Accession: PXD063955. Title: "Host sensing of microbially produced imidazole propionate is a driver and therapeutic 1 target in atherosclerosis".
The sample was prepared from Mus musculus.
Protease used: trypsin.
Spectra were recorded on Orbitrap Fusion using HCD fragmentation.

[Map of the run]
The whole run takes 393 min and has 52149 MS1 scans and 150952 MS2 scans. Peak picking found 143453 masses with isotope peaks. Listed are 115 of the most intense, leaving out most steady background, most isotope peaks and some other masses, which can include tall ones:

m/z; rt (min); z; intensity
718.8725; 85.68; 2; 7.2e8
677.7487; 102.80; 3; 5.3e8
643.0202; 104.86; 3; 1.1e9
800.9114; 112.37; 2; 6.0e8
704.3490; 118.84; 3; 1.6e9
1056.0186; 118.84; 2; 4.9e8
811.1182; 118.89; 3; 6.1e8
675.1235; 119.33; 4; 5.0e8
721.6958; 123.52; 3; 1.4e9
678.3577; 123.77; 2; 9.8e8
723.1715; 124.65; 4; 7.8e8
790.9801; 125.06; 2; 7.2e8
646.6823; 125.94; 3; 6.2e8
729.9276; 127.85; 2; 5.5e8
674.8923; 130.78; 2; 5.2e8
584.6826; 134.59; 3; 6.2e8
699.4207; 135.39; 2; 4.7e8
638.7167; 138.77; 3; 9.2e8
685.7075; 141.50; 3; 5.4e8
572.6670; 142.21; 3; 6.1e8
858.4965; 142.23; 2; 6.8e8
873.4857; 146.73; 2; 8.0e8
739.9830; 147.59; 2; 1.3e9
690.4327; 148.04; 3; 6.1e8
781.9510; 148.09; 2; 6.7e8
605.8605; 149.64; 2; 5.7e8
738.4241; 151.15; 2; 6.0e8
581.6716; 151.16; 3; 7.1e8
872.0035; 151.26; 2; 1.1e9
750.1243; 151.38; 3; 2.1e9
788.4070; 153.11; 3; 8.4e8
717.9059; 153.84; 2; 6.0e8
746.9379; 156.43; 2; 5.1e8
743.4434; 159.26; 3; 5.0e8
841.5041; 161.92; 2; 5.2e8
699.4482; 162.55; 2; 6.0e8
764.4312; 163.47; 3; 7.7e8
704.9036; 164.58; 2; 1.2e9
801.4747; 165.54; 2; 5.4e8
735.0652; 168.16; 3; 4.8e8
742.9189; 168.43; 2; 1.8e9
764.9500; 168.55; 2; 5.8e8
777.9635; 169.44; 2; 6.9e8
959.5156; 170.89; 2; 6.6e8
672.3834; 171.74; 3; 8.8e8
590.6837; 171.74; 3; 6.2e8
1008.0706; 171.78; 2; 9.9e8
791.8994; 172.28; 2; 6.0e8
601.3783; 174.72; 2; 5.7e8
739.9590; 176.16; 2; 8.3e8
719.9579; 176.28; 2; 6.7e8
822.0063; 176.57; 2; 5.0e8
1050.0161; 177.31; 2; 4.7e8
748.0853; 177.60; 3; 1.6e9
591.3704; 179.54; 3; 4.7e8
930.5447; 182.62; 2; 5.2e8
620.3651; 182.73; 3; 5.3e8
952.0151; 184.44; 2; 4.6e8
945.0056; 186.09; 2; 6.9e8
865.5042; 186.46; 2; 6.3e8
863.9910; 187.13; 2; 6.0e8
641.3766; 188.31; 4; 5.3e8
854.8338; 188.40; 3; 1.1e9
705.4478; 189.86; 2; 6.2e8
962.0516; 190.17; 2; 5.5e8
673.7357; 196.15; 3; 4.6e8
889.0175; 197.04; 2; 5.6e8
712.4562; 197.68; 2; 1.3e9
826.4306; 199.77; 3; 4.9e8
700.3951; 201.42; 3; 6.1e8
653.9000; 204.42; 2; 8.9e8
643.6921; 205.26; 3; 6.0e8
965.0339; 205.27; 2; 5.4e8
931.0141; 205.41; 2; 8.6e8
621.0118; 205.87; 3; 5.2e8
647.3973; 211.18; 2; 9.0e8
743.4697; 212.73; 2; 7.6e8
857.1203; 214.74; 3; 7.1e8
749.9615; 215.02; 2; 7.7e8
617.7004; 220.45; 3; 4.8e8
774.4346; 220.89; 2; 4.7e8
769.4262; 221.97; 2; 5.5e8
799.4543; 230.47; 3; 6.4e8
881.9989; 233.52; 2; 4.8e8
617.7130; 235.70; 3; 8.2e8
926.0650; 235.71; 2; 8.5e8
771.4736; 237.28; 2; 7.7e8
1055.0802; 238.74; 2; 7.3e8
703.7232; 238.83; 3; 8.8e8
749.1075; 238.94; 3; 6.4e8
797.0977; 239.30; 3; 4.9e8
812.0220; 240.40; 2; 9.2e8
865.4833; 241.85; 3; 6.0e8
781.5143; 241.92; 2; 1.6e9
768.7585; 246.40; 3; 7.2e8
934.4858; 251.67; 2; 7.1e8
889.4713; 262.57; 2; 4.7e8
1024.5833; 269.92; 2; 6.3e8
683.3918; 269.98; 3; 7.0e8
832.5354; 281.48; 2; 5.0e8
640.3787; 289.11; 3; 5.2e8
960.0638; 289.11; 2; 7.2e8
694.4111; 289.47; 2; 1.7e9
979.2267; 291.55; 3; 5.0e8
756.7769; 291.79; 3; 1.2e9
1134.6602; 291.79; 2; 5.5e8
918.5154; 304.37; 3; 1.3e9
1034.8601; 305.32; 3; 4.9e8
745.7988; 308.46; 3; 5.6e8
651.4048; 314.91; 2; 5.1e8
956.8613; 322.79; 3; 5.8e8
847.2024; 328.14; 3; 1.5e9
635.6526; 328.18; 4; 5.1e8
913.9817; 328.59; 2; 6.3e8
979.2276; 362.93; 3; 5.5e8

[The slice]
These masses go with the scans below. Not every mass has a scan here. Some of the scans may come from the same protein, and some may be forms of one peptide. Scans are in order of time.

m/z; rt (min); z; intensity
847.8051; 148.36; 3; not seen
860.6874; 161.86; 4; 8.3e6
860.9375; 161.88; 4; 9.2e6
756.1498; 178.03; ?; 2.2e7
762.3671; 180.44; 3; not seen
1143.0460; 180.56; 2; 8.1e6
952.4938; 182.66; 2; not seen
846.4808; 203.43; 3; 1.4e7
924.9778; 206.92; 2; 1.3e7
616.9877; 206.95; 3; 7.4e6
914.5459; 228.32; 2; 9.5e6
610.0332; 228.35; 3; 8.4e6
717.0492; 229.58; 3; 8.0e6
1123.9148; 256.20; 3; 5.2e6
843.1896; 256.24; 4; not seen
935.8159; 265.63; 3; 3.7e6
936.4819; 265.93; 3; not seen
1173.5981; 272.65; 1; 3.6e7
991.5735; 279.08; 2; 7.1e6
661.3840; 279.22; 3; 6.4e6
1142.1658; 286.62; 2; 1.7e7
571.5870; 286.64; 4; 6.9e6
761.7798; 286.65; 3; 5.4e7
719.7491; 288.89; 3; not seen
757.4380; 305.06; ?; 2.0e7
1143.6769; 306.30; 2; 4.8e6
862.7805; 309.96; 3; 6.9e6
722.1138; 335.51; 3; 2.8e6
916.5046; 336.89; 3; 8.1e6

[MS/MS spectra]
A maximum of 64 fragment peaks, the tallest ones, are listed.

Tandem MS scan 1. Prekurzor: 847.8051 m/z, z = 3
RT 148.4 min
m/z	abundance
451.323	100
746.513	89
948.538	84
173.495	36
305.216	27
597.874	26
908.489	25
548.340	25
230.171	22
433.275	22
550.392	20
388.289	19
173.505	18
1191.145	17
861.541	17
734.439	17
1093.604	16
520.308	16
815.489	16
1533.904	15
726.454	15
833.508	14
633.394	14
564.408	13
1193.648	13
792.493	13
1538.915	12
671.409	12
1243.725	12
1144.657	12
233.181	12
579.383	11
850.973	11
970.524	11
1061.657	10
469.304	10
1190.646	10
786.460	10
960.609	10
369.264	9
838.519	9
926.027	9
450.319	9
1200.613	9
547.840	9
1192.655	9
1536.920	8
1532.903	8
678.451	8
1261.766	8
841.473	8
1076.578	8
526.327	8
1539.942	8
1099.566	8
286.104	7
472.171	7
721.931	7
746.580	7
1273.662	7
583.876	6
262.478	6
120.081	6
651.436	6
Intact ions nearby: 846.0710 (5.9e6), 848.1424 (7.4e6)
Match: (tmtpro)-K(tmtpro)AEGTVFTEEDFQK(tmtpro), confident
Source protein: Active regulator of SIRT1 (Rps19bp1, Q8C6B9)
Fragment ions: y1 451.323 | cleaved tag 305.216 | b6^2 597.874 | b11^2 908.489 | b5^2 548.340 | y3 726.454 | b7^2 671.409 | y2 579.383 | b10^2 850.973 | y5 970.524 | b3^2 469.304 | b9^2 786.460 | b1^2 369.264 | y7 1200.613 | y4 841.473 | y6 1099.566 | b8^2 721.931 | immonium F 120.081
Looks chimeric with: (tmtpro)-QSLTVDPVVK(tmtpro) (2+), giving b2 520.308 | y2 550.392 | b3 633.394 | b4 734.439 | y4 746.513 | b5 833.508 | y5 861.541 | b6 948.538 | y6 960.609 | y7 1061.657 | b8 1144.657 | b9 1243.725

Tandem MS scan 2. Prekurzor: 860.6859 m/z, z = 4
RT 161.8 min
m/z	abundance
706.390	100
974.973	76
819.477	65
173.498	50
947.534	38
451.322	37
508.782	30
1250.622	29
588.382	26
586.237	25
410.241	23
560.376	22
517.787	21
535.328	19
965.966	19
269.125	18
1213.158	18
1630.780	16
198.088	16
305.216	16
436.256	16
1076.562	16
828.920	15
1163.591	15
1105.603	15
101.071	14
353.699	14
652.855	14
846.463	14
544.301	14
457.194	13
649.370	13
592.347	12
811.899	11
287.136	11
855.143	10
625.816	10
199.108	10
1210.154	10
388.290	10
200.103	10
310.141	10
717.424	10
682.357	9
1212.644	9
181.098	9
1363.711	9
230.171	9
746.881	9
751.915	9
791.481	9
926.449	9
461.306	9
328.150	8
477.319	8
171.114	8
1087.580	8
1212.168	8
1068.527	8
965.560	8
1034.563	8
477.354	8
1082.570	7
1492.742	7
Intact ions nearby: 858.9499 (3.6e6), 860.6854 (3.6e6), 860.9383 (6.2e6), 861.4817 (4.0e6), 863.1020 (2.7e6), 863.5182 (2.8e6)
Match: (tmtpro)-MVGGGLQSAQASVPTEEELSSTEEEHK(tmtpro) with an M+1 precursor, confident
Source protein: Tyrosine-protein phosphatase non-receptor type 1 (Ptpn1, P35821)
Fragment ions: b5 706.390 | y14^2 974.973 | b6 819.477 | b7 947.534 | y1 451.322 | y8 1250.622 | y2 588.382 | internal-PTEEE 586.237 | b2 535.328 | y14-H2O^2 965.966 | internal-QSA-H2O 269.125 | cleaved tag 305.216 | b1 436.256 | y6 1076.562 | y7 1163.591 | b9 1105.603 | immonium Q 101.071 | y4 846.463 | internal-PTEE 457.194 | b4 649.370 | b3 592.347 | internal-QSA 287.136 | y8^2 625.816 | internal-PT 199.108 | internal-AQ 200.103 | internal-PTE-H2O 310.141 | y3 717.424 | y9^2 682.357 | internal-PT-H2O 181.098 | y9 1363.711 | y10^2 746.881 | a6 791.481 | y13^2 926.449 | internal-PTE 328.150 | internal-GL 171.114 | b8 1034.563 | y10 1492.742

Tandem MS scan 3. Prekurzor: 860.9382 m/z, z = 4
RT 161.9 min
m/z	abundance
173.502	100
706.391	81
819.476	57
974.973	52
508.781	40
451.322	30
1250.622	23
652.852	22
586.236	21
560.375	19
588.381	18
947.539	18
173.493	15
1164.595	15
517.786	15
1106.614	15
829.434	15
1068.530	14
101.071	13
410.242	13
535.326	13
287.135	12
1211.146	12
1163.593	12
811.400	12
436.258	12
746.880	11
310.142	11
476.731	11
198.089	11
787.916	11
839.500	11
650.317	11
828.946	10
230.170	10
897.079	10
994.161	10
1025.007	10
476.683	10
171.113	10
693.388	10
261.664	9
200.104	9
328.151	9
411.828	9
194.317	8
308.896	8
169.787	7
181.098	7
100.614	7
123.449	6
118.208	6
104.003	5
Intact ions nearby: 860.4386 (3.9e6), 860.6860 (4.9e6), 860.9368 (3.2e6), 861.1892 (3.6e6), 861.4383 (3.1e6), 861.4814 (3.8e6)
Match: (tmtpro)-MVGGGLQSAQASVPTEEELSSTEEEHK(tmtpro) with an M+2 precursor, probable
Source protein: Tyrosine-protein phosphatase non-receptor type 1 (Ptpn1, P35821)
Fragment ions: b5 706.391 | b6 819.476 | y14^2 974.973 | y1 451.322 | y8 1250.622 | internal-PTEEE 586.236 | y2 588.381 | b7 947.539 | y7 iso1 1164.595 | y4-NH3 829.434 | immonium Q 101.071 | b2 535.326 | internal-QSA 287.135 | y7 1163.593 | y11^2 811.400 | b1 436.258 | y10^2 746.880 | internal-PTE-H2O 310.142 | y14^3 650.317 | internal-PTE 328.151

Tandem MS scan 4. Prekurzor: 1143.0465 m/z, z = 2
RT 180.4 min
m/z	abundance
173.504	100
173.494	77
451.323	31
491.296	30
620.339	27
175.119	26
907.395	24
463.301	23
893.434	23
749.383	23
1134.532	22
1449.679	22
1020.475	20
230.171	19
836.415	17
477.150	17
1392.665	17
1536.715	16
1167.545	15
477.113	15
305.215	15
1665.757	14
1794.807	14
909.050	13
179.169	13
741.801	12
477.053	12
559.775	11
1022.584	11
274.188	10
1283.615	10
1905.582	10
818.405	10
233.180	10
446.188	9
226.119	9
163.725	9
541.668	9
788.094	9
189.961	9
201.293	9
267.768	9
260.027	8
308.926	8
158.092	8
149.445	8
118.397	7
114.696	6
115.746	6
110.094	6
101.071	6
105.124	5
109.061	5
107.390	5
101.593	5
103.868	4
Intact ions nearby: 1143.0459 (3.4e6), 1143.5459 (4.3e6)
Match: (tmtpro)-WEESGPQFITNC(cam)EEVR, confident
Source protein: Mitotic spindle assembly checkpoint protein MAD2A (Mad2l1, Q9Z1B5)
Fragment ions: b1 491.296 | b2 620.339 | y1 175.119 | y7 907.395 | a1 463.301 | b5 893.434 | b3 749.383 | precursor-NH3^2 1134.532 | y12 1449.679 | y8 1020.475 | b4 836.415 | y11 1392.665 | y13 1536.715 | y9 1167.545 | cleaved tag 305.215 | y14 1665.757 | y15 1794.807 | y2 274.188 | b4-H2O 818.405 | internal-PQ 226.119 | y1-NH3 158.092 | immonium Q 101.071

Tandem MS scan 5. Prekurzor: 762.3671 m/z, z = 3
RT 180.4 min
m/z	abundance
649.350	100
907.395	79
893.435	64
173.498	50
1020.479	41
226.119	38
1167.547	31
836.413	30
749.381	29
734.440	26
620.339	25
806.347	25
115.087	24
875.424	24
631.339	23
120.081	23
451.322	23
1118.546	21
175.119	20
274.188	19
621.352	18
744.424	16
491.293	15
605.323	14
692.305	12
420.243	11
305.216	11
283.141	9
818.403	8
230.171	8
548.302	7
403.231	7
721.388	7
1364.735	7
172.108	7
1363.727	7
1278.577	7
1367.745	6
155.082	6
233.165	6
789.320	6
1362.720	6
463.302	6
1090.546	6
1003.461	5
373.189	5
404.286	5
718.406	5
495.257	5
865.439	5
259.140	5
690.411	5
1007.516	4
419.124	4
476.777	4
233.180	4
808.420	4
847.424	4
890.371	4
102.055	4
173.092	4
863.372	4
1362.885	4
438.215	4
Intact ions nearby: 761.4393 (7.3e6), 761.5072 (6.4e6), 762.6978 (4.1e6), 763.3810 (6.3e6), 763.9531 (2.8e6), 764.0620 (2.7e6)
Same neutral mass as scan 4, in a different charge state and at about the same time. The peaks in common include that scan's b3, b4, b5, y1, y2, y7, y8 and y9.
Match: (tmtpro)-WEESGPQFITNC(cam)EEVR, confident
Source protein: Mitotic spindle assembly checkpoint protein MAD2A (Mad2l1, Q9Z1B5)
Fragment ions: y7 907.395 | b5 893.435 | y8 1020.479 | internal-PQ 226.119 | y9 1167.547 | b4 836.413 | b3 749.381 | b2 620.339 | y6 806.347 | b5-H2O 875.424 | immonium F 120.081 | b7 1118.546 | y1 175.119 | y2 274.188 | b1 491.293 | y5 692.305 | cleaved tag 305.216 | internal-GPQ 283.141 | b4-H2O 818.403 | y3 403.231 | a3 721.388 | y10-NH3 1278.577 | internal-GP 155.082 | y6-NH3 789.320 | a1 463.302 | a7 1090.546 | y8-NH3 1003.461 | internal-PQF 373.189 | a5 865.439 | internal-C(cam)EE 419.124 | a4 808.420 | y7-NH3 890.371 | immonium E 102.055

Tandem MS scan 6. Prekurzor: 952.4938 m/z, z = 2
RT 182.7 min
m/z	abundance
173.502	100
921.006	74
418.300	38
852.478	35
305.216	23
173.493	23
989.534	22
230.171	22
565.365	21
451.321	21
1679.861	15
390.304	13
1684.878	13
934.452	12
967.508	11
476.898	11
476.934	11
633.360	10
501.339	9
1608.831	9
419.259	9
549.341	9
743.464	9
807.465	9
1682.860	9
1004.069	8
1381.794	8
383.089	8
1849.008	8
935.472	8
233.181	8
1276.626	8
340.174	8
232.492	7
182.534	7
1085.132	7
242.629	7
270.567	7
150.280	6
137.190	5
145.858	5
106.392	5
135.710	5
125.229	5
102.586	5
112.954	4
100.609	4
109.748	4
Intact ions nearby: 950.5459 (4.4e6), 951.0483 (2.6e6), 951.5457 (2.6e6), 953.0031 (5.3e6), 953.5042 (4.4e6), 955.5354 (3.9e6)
Match: no reliable match

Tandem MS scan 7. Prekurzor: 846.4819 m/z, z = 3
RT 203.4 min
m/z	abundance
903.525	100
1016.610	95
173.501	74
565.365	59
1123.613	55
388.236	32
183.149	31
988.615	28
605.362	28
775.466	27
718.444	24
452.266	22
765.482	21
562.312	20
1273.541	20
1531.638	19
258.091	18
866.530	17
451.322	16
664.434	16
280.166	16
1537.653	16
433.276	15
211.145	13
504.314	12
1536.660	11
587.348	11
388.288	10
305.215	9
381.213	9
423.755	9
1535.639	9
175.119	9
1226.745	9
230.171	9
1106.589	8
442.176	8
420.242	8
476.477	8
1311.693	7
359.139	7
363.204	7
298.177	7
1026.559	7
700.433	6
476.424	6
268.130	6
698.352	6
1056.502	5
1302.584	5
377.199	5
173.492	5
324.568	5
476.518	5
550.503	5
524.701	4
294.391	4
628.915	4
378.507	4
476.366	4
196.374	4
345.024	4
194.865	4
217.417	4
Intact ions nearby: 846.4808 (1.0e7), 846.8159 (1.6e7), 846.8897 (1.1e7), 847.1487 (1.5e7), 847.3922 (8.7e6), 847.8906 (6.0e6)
Match: (tmtpro)-QATLGAGLPISTPC(cam)TTVNK(tmtpro), confident
Source protein: Acetyl-CoA acetyltransferase, mitochondrial (Acat1, Q8QZT1)
Fragment ions: b7 903.525 | b8 1016.610 | y2 565.365 | y7 1123.613 | internal-LP-CO 183.149 | a8 988.615 | b3 605.362 | b5 775.466 | b4 718.444 | y4 765.482 | y7^2 562.312 | internal-PC(cam) 258.091 | y5 866.530 | y1 451.322 | y3 664.434 | internal-PIS-H2O 280.166 | b1 433.276 | internal-LP 211.145 | b2 504.314 | b3-H2O 587.348 | cleaved tag 305.215 | b10 1226.745 | y7-NH3 1106.589 | y9 1311.693 | internal-TPC(cam) 359.139 | internal-PIS 298.177 | y6 1026.559 | b4-H2O 700.433

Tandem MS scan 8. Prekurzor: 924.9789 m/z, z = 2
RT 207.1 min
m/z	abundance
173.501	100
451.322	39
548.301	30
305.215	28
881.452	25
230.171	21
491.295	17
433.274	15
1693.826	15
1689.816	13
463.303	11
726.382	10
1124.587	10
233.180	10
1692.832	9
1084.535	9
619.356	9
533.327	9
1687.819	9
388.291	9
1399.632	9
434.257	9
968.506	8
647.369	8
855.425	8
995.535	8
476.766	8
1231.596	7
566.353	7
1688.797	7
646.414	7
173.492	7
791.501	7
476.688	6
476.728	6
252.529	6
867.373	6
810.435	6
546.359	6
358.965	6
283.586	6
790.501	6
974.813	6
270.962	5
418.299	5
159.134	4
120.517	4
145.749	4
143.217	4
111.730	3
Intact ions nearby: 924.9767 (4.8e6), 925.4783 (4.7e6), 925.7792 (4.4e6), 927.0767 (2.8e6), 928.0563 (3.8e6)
Match: (tmtpro)-WQFDIEC(cam)DK(tmtpro), confident
Source protein: Mitotic spindle assembly checkpoint protein MAD2A (Mad2l1, Q9Z1B5)
Fragment ions: y1 451.322 | cleaved tag 305.215 | b4 881.452 | b1 491.295 | a1 463.303 | y3 726.382 | b2 619.356 | y5 968.506 | y4 855.425 | y2 566.353

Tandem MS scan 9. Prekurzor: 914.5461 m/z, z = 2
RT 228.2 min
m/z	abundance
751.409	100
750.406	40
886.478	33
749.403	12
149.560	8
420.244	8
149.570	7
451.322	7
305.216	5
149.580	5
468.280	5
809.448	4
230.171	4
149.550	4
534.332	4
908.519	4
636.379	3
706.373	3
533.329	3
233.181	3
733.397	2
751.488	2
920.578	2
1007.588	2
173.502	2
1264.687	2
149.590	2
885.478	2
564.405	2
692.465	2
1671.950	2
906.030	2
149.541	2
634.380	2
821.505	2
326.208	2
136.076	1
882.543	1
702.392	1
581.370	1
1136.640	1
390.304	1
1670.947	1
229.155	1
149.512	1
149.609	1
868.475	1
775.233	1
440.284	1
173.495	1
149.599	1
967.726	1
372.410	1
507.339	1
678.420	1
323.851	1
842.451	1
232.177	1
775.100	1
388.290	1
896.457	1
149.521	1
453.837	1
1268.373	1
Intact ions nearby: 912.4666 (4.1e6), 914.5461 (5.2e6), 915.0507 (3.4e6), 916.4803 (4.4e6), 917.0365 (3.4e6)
Match: (tmtpro)-YLNNVVEQLK(tmtpro), probable
Source protein: Mitotic spindle assembly checkpoint protein MAD2A (Mad2l1, Q9Z1B5)
Fragment ions: y1 451.322 | cleaved tag 305.216 | b1 468.280 | b4 809.448 | b5 908.519 | y5 920.578 | b6 1007.588 | b8 1264.687 | y2 564.405 | y3 692.465 | precursor-NH3^2 906.030 | y4 821.505 | immonium Y 136.076 | b2 581.370 | b7 1136.640 | a1 440.284

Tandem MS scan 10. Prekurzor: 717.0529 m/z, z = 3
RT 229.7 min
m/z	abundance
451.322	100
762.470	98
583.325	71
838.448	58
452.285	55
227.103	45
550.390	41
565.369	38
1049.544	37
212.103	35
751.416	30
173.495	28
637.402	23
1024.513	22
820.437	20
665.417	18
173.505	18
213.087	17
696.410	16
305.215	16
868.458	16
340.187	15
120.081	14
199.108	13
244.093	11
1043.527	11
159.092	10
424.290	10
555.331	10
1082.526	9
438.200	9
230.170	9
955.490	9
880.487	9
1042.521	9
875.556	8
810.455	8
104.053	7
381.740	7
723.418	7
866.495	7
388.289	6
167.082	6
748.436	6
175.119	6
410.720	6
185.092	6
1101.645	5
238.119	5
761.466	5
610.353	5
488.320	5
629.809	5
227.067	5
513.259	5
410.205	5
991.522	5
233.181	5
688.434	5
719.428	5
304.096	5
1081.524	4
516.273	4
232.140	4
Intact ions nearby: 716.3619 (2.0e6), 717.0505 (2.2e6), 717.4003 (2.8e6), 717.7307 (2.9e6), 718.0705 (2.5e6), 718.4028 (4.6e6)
Match: (tmtpro)-FIMGDSSVQDQWK(tmtpro), probable
Source protein: Tyrosine-protein phosphatase non-receptor type 1 (Ptpn1, P35821)
Fragment ions: y1 451.322 | b1 452.285 | b2 565.369 | y2 637.402 | b7-H2O 1024.513 | b3 696.410 | cleaved tag 305.215 | b5 868.458 | immonium F 120.081 | b7 iso1 1043.527 | immonium W 159.092 | a1 424.290 | b6 955.490 | y4 880.487 | b7 1042.521 | immonium M 104.053 | y3-NH3 748.436 | y5-NH3 991.522 | internal-MGD 304.096

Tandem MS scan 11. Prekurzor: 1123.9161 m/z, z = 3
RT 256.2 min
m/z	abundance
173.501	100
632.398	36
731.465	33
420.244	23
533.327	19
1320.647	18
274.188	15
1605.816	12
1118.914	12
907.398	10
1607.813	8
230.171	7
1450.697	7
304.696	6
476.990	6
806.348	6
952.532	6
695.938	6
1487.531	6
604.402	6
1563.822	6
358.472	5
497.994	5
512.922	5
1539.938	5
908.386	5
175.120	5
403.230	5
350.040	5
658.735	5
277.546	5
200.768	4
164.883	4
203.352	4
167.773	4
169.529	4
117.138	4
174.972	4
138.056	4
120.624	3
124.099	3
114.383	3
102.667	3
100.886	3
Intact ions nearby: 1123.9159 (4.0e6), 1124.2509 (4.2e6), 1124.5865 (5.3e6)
Relative to scan 5, the neutral mass is about 1084.65 Da heavier. Shared peaks include that scan's y1, y2, y3, y6 and y7.
Match: (tmtpro)-DLVVPEK(tmtpro)WEESGPQFITNC(cam)EEVR, probable
Source protein: Mitotic spindle assembly checkpoint protein MAD2A (Mad2l1, Q9Z1B5)
Fragment ions: b3 632.398 | b4 731.465 | b1 420.244 | b2 533.327 | y2 274.188 | y7 907.398 | y6 806.348 | b11-NH3^2 952.532 | a3 604.402 | y1 175.120 | y3 403.230

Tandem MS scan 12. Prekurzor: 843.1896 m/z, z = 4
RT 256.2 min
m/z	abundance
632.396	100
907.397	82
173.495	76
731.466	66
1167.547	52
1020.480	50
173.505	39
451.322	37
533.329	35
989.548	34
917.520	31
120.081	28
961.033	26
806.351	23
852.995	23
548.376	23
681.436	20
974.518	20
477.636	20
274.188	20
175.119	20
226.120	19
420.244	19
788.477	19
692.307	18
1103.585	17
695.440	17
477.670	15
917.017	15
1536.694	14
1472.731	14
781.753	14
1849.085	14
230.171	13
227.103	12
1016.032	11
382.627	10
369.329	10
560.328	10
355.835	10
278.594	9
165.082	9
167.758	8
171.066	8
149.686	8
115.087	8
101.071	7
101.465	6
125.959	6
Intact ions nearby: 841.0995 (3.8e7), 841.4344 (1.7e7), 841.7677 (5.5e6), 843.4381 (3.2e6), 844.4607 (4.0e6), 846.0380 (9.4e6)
The same neutral mass as scan 11, at another charge and at about the same time. The peaks in common include that scan's b1, b2, b3, b4, y1, y2, y6 and y7.
Match: (tmtpro)-DLVVPEK(tmtpro)WEESGPQFITNC(cam)EEVR, confident
Source protein: Mitotic spindle assembly checkpoint protein MAD2A (Mad2l1, Q9Z1B5)
Fragment ions: b3 632.396 | y7 907.397 | b4 731.466 | y9 1167.547 | y8 1020.480 | b2 533.329 | b12^2 989.548 | b10^2 917.520 | immonium F 120.081 | b11^2 961.033 | y6 806.351 | b9^2 852.995 | y2 274.188 | y1 175.119 | internal-PQ 226.120 | b1 420.244 | b8^2 788.477 | y5 692.307 | b7^2 695.440 | internal-PE 227.103 | immonium Q 101.071

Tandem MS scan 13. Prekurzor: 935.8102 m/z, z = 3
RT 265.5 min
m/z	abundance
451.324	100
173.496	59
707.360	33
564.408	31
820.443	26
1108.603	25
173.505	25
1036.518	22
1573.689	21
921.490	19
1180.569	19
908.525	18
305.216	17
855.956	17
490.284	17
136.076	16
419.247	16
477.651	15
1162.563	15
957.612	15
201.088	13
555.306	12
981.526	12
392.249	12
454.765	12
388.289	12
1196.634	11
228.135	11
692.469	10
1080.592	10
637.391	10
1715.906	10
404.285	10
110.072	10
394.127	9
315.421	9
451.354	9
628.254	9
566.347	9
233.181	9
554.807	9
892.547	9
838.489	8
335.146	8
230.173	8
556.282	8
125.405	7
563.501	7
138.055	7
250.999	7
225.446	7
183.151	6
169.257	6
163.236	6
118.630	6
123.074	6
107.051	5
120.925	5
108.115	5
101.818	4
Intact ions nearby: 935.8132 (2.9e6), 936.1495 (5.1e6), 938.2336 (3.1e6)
Match: (tmtpro)-SAEDLTDGSYDDILNAEQLK(tmtpro), probable
Source protein: Armadillo repeat-containing protein 10 (Armc10, Q9D0L7)
Fragment ions: y1 451.324 | b4 707.360 | y2 564.408 | b5 820.443 | b7 1036.518 | b12 1573.689 | b6 921.490 | b9 1180.569 | cleaved tag 305.216 | immonium Y 136.076 | b9-H2O 1162.563 | b1 392.249 | y3 692.469 | internal-YDD 394.127 | y5 892.547

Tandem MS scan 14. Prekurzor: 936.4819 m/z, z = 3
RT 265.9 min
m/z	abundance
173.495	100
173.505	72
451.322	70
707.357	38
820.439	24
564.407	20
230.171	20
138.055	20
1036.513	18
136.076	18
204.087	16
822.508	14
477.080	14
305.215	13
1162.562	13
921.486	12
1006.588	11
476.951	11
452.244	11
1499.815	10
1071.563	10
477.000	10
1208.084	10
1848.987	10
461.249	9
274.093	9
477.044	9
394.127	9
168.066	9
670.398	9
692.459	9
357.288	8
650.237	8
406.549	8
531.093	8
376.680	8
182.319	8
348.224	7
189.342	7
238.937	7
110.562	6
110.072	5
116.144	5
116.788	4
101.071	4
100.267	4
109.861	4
Match: (tmtpro)-SAEDLTDGSYDDILNAEQLK(tmtpro) with an M+2 precursor, probable
Source protein: Armadillo repeat-containing protein 10 (Armc10, Q9D0L7)
Fragment ions: y1 451.322 | b4 707.357 | b5 820.439 | y2 564.407 | b7 1036.513 | immonium Y 136.076 | cleaved tag 305.215 | b9-H2O 1162.562 | b6 921.486 | y6 1006.588 | internal-YDD 394.127 | y3 692.459 | immonium Q 101.071

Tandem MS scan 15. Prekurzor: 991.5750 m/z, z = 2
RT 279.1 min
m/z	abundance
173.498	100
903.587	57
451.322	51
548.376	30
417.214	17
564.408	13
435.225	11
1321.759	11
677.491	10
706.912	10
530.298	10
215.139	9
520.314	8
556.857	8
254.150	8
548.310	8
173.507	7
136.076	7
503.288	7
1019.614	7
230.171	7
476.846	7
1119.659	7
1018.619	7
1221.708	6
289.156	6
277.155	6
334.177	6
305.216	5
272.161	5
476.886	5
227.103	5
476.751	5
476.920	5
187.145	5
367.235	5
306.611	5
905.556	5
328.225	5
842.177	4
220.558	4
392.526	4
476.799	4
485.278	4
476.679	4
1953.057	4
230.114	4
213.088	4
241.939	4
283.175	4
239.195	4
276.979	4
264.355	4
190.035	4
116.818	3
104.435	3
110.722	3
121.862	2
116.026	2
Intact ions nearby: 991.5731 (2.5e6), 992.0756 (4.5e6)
Match: YGLTLLTTTDPELIK(tmtpro), confident
Source protein: Mitotic spindle assembly checkpoint protein MAD2A (Mad2l1, Q9Z1B5)
Fragment ions: y5 903.587 | y1 451.322 | b4-H2O 417.214 | y2 564.408 | b4 435.225 | y9 1321.759 | y3 677.491 | b5-H2O 530.298 | a5 520.314 | internal-GLT-H2O 254.150 | b5 548.310 | immonium Y 136.076 | y6 iso1 1019.614 | y7 1119.659 | y6 1018.619 | b3 334.177 | cleaved tag 305.216 | internal-GLT 272.161 | internal-LTL 328.225

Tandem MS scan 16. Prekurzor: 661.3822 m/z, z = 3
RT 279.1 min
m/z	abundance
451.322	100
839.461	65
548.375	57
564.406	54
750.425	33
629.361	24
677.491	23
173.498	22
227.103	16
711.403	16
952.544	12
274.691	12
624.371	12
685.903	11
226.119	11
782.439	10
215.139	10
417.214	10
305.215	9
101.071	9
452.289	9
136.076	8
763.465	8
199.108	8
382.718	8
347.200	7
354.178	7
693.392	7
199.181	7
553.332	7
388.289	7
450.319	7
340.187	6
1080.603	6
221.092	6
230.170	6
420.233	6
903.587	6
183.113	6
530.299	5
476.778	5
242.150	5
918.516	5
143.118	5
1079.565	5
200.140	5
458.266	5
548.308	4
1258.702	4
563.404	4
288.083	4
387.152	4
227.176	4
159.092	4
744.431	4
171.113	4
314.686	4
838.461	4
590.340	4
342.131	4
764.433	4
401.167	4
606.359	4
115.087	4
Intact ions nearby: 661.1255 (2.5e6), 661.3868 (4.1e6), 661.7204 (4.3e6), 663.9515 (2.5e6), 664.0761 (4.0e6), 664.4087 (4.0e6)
The same neutral mass as scan 15, at another charge and at about the same time. The peaks in common include scan 15's b5, y1, y2, y3 and y5.
Match: YGLTLLTTTDPELIK(tmtpro), probable
Source protein: Mitotic spindle assembly checkpoint protein MAD2A (Mad2l1, Q9Z1B5)
Fragment ions: y1 451.322 | y2 564.406 | y3 677.491 | b4-H2O 417.214 | cleaved tag 305.215 | immonium Y 136.076 | internal-PEL 340.187 | b2 221.092 | y5 903.587 | b5-H2O 530.299 | b10 1079.565 | b5 548.308 | b7-H2O 744.431 | internal-DPE 342.131

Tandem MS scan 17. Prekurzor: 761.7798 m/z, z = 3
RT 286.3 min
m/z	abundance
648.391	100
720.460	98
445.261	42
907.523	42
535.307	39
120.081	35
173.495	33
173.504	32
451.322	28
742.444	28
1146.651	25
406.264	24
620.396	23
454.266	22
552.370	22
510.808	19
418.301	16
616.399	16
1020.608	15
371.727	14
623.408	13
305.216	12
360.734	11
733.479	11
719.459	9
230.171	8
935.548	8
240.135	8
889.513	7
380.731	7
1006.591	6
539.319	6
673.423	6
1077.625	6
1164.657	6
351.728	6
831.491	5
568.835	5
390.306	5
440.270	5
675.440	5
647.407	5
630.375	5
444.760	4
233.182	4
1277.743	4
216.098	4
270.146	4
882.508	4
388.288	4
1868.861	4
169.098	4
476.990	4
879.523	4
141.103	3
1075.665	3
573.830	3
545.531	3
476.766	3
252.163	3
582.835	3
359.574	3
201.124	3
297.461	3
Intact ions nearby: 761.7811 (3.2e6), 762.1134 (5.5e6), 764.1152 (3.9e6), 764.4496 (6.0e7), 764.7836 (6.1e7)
Match: (tmtpro)-TPIGSFLGSLASQPATK(tmtpro), confident
Source protein: Acetyl-CoA acetyltransferase, mitochondrial (Acat1, Q8QZT1)
Fragment ions: y4 720.460 | b6 907.523 | immonium F 120.081 | y1 451.322 | b5-H2O 742.444 | b9-H2O 1146.651 | b1 406.264 | y2 552.370 | b3 616.399 | b7 1020.608 | y3 623.408 | cleaved tag 305.216 | y4^2 360.734 | y6 935.548 | b6-H2O 889.513 | y7 1006.591 | b4 673.423 | b8 1077.625 | b9 1164.657 | y4-H2O^2 351.728 | y5-NH3 831.491 | b10 1277.743 | internal-SQ 216.098 | internal-PAT 270.146 | y15-NH3^2 882.508 | internal-PA 169.098 | a6 879.523 | internal-PA-CO 141.103 | internal-SL 201.124

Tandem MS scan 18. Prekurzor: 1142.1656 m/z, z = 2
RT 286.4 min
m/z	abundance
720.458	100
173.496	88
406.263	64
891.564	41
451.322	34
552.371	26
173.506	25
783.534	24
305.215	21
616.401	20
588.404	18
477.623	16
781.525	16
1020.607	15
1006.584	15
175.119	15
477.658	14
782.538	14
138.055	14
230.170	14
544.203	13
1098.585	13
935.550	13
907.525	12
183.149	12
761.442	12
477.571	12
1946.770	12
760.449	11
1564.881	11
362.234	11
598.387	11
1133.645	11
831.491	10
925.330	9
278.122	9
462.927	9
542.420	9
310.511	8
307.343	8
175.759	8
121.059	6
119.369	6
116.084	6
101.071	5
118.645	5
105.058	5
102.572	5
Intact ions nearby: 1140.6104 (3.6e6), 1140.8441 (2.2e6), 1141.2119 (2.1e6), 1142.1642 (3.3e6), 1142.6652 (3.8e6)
The same neutral mass as scan 17, in a different charge state and at about the same time. Recurring here: that scan's b3, b6, b7, y1, y2, y4, y6 and y7.
Match: (tmtpro)-TPIGSFLGSLASQPATK(tmtpro), confident
Source protein: Acetyl-CoA acetyltransferase, mitochondrial (Acat1, Q8QZT1)
Fragment ions: y4 720.458 | b1 406.263 | y1 451.322 | y2 552.371 | cleaved tag 305.215 | b3 616.401 | a3 588.404 | b7 1020.607 | y7 1006.584 | y6 935.550 | b6 907.525 | b5 760.449 | b3-H2O 598.387 | precursor-NH3^2 1133.645 | y5-NH3 831.491 | immonium Q 101.071

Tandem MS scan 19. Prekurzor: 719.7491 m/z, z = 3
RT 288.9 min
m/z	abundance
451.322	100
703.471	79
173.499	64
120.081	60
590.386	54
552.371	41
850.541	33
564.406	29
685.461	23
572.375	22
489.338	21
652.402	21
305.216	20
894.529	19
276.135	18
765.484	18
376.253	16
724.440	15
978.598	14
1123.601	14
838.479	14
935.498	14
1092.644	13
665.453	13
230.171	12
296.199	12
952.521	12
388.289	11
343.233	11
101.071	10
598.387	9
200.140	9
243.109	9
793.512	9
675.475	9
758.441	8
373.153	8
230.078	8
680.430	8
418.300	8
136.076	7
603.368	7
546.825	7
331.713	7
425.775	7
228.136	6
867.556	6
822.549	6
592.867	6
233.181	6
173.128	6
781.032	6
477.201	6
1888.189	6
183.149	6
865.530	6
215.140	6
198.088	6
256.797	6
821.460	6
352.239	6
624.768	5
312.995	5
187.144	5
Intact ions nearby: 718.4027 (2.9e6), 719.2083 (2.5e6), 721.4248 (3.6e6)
Match: (tmtpro)-ALTLFQNINNC(cam)LK(tmtpro), confident
Source protein: Armadillo repeat-containing protein 10 (Armc10, Q9D0L7)
Fragment ions: y1 451.322 | b4 703.471 | immonium F 120.081 | b3 590.386 | b5 850.541 | y2 564.406 | b4-H2O 685.461 | b3-H2O 572.375 | b2 489.338 | cleaved tag 305.216 | internal-FQ 276.135 | b1 376.253 | y3 724.440 | b6 978.598 | y4 838.479 | y5-NH3 935.498 | b7 1092.644 | y5 952.521 | immonium Q 101.071 | internal-NI-CO 200.140 | internal-QN 243.109 | a4 675.475 | internal-NI 228.136 | a5 822.549 | internal-LT 215.140 | y4-NH3 821.460 | internal-LT-CO 187.144

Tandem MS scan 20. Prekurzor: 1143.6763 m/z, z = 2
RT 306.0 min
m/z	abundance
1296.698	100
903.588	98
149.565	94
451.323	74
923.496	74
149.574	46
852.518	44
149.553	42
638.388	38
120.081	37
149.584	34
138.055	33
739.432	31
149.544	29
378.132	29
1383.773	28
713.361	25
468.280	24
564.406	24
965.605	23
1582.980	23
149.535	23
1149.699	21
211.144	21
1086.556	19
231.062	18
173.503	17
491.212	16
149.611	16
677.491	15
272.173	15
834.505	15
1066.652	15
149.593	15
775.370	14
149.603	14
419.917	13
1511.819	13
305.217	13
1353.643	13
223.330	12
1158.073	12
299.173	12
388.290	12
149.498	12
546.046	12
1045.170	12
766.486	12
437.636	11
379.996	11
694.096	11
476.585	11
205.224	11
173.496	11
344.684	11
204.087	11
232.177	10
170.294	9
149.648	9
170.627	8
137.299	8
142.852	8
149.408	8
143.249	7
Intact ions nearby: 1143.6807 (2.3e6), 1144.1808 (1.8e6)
Compared with scan 15, this peptide measures about 304.20 Da heavier. The peaks in common include that scan's y1, y2, y3 and y5. Moved by the same mass: scan 15's b3 to 638.388, b4 to 739.432, b5 to 852.518.
Match: (tmtpro)-YGLTLLTTTDPELIK(tmtpro), confident
Source protein: Mitotic spindle assembly checkpoint protein MAD2A (Mad2l1, Q9Z1B5)
Fragment ions: y5 903.588 | y1 451.323 | b5 852.518 | b3 638.388 | b4 739.432 | b10 1383.773 | b1 468.280 | y2 564.406 | b6 965.605 | b8-H2O 1149.699 | y3 677.491 | b5-H2O 834.505 | b7 1066.652 | cleaved tag 305.217

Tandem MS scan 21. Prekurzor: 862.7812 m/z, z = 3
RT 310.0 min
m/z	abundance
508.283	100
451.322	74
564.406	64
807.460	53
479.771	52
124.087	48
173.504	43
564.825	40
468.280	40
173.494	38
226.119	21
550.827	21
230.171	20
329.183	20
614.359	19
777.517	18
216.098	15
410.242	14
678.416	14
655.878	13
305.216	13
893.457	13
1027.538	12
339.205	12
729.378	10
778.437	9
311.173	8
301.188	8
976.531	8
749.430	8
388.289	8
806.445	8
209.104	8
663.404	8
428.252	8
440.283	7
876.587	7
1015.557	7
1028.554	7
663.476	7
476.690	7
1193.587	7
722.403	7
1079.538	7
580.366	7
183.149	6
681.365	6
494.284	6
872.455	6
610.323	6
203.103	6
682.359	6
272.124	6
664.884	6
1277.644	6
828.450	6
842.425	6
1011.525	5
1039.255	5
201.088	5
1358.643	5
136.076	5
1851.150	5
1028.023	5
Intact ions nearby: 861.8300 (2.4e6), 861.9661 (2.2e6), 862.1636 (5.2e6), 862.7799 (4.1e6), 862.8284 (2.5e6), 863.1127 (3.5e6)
Match: unidentified

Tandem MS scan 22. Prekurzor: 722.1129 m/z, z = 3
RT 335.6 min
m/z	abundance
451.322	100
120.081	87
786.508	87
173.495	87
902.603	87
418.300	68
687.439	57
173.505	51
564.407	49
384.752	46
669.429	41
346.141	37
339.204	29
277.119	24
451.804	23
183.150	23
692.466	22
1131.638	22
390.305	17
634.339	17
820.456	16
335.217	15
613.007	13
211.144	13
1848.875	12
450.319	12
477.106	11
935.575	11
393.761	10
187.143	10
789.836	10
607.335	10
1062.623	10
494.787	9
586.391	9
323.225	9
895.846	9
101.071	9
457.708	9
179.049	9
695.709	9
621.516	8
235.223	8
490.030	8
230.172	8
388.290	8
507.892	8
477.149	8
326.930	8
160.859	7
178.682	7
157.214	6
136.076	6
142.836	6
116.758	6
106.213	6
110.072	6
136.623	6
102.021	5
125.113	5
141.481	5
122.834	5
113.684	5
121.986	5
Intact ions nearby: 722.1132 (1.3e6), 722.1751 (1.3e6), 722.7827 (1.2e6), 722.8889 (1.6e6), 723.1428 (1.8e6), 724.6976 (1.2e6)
Match: (tmtpro)-LPATVFESLPLQIK(tmtpro), confident
Source protein: Type II inositol 3,4-bisphosphate 4-phosphatase (Inpp4b, Q6P1Y8)
Fragment ions: y1 451.322 | immonium F 120.081 | b5 786.508 | y5 902.603 | b1 418.300 | b4 687.439 | y2 564.407 | b4-H2O 669.429 | internal-PLQ 339.204 | internal-FE 277.119 | y5^2 451.804 | internal-LP-CO 183.150 | y3 692.466 | b8-H2O 1131.638 | a1 390.305 | internal-LP 211.144 | b7 1062.623 | b3 586.391 | immonium Q 101.071

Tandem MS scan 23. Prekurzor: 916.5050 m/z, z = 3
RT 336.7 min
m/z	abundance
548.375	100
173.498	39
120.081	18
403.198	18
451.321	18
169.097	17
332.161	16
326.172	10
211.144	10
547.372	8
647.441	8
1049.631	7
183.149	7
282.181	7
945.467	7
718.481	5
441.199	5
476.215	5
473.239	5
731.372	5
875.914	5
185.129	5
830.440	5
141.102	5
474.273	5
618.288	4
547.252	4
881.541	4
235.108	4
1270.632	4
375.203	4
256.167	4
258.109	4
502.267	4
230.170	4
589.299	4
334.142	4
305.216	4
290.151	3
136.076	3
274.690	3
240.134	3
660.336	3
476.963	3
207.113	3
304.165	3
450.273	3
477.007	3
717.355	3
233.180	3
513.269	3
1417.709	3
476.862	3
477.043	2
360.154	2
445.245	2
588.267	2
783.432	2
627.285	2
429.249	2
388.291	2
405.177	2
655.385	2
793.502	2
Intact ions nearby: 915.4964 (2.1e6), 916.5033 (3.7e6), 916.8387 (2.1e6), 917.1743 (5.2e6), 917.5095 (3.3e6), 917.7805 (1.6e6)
Match: IAAFADAAVDPIDFPLAPAYAVPK(tmtpro), confident
Source protein: Acetyl-CoA acetyltransferase, mitochondrial (Acat1, Q8QZT1)
Fragment ions: y2 548.375 | immonium F 120.081 | internal-APAY 403.198 | y1 451.321 | internal-AP 169.097 | internal-PAY 332.161 | internal-DPI 326.172 | internal-PI 211.144 | y3 647.441 | y7 1049.631 | internal-PI-CO 183.149 | internal-PLA 282.181 | b10 945.467 | y4 718.481 | internal-DPID 441.199 | internal-PIDF 473.239 | b8 731.372 | b2 185.129 | b9 830.440 | internal-AP-CO 141.102 | b5 474.273 | y5 881.541 | internal-AY 235.108 | b13 1270.632 | b3 256.167 | internal-ADA 258.109 | internal-PAYAV 502.267 | b6 589.299 | internal-FAD 334.142 | cleaved tag 305.216 | internal-AAF 290.151 | immonium Y 136.076 | y2^2 274.690 | internal-APA 240.134 | b7 660.336 | internal-AY-CO 207.113 | internal-PLAPA 450.273 | b14 1417.709 | internal-DFP 360.154 | internal-FPLA 429.249 | internal-AFAD 405.177

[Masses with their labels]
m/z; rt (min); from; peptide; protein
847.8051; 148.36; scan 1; (tmtpro)-K(tmtpro)AEGTVFTEEDFQK(tmtpro); Rps19bp1
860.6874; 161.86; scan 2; (tmtpro)-MVGGGLQSAQASVPTEEELSSTEEEHK(tmtpro) with an M+1 precursor; Ptpn1
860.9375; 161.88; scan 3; (tmtpro)-MVGGGLQSAQASVPTEEELSSTEEEHK(tmtpro) with an M+2 precursor; Ptpn1
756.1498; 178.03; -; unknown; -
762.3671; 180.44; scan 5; (tmtpro)-WEESGPQFITNC(cam)EEVR; Mad2l1
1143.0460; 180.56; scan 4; (tmtpro)-WEESGPQFITNC(cam)EEVR; Mad2l1
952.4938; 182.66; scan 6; unknown; -
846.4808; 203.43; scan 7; (tmtpro)-QATLGAGLPISTPC(cam)TTVNK(tmtpro); Acat1
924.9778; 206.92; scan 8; (tmtpro)-WQFDIEC(cam)DK(tmtpro); Mad2l1
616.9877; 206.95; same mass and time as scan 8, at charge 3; (tmtpro)-WQFDIEC(cam)DK(tmtpro); Mad2l1
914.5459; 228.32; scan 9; (tmtpro)-YLNNVVEQLK(tmtpro); Mad2l1
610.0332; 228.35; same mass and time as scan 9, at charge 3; (tmtpro)-YLNNVVEQLK(tmtpro); Mad2l1
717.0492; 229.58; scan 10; (tmtpro)-FIMGDSSVQDQWK(tmtpro); Ptpn1
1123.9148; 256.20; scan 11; (tmtpro)-DLVVPEK(tmtpro)WEESGPQFITNC(cam)EEVR; Mad2l1
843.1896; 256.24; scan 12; (tmtpro)-DLVVPEK(tmtpro)WEESGPQFITNC(cam)EEVR; Mad2l1
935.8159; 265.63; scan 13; (tmtpro)-SAEDLTDGSYDDILNAEQLK(tmtpro); Armc10
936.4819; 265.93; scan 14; (tmtpro)-SAEDLTDGSYDDILNAEQLK(tmtpro) with an M+2 precursor; Armc10
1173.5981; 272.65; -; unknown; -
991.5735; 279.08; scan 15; YGLTLLTTTDPELIK(tmtpro); Mad2l1
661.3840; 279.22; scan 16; YGLTLLTTTDPELIK(tmtpro); Mad2l1
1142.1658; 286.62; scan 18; (tmtpro)-TPIGSFLGSLASQPATK(tmtpro); Acat1
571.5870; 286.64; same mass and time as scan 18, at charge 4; (tmtpro)-TPIGSFLGSLASQPATK(tmtpro); Acat1
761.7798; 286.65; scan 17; (tmtpro)-TPIGSFLGSLASQPATK(tmtpro); Acat1
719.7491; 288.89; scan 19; (tmtpro)-ALTLFQNINNC(cam)LK(tmtpro); Armc10
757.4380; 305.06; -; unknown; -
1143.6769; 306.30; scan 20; (tmtpro)-YGLTLLTTTDPELIK(tmtpro); Mad2l1
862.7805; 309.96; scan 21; unknown; -
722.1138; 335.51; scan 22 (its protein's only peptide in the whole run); (tmtpro)-LPATVFESLPLQIK(tmtpro); Inpp4b (rests on one peptide)
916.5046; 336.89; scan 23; IAAFADAAVDPIDFPLAPAYAVPK(tmtpro); Acat1

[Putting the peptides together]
- Scans 2, 3 and 10: 2 peptides of Tyrosine-protein phosphatase non-receptor type 1 (Ptpn1, P35821). These scans cover residues 280-292 and 373-399 of its 432 residues.
- Scans 4, 5, 8, 9, 11, 12, 15, 16 and 20: 5 peptides of Mitotic spindle assembly checkpoint protein MAD2A (Mad2l1, Q9Z1B5). These scans cover residues 49-73, 100-108 and 160-182 of its 205 residues.
- Scans 7, 17, 18 and 23: 3 peptides of Acetyl-CoA acetyltransferase, mitochondrial (Acat1, Q8QZT1). These scans cover residues 47-63, 103-121 and 309-332 of its 424 residues.
- Scans 13, 14 and 19: 2 peptides of Armadillo repeat-containing protein 10 (Armc10, Q9D0L7). These scans cover residues 43-62 and 243-255 of its 306 residues.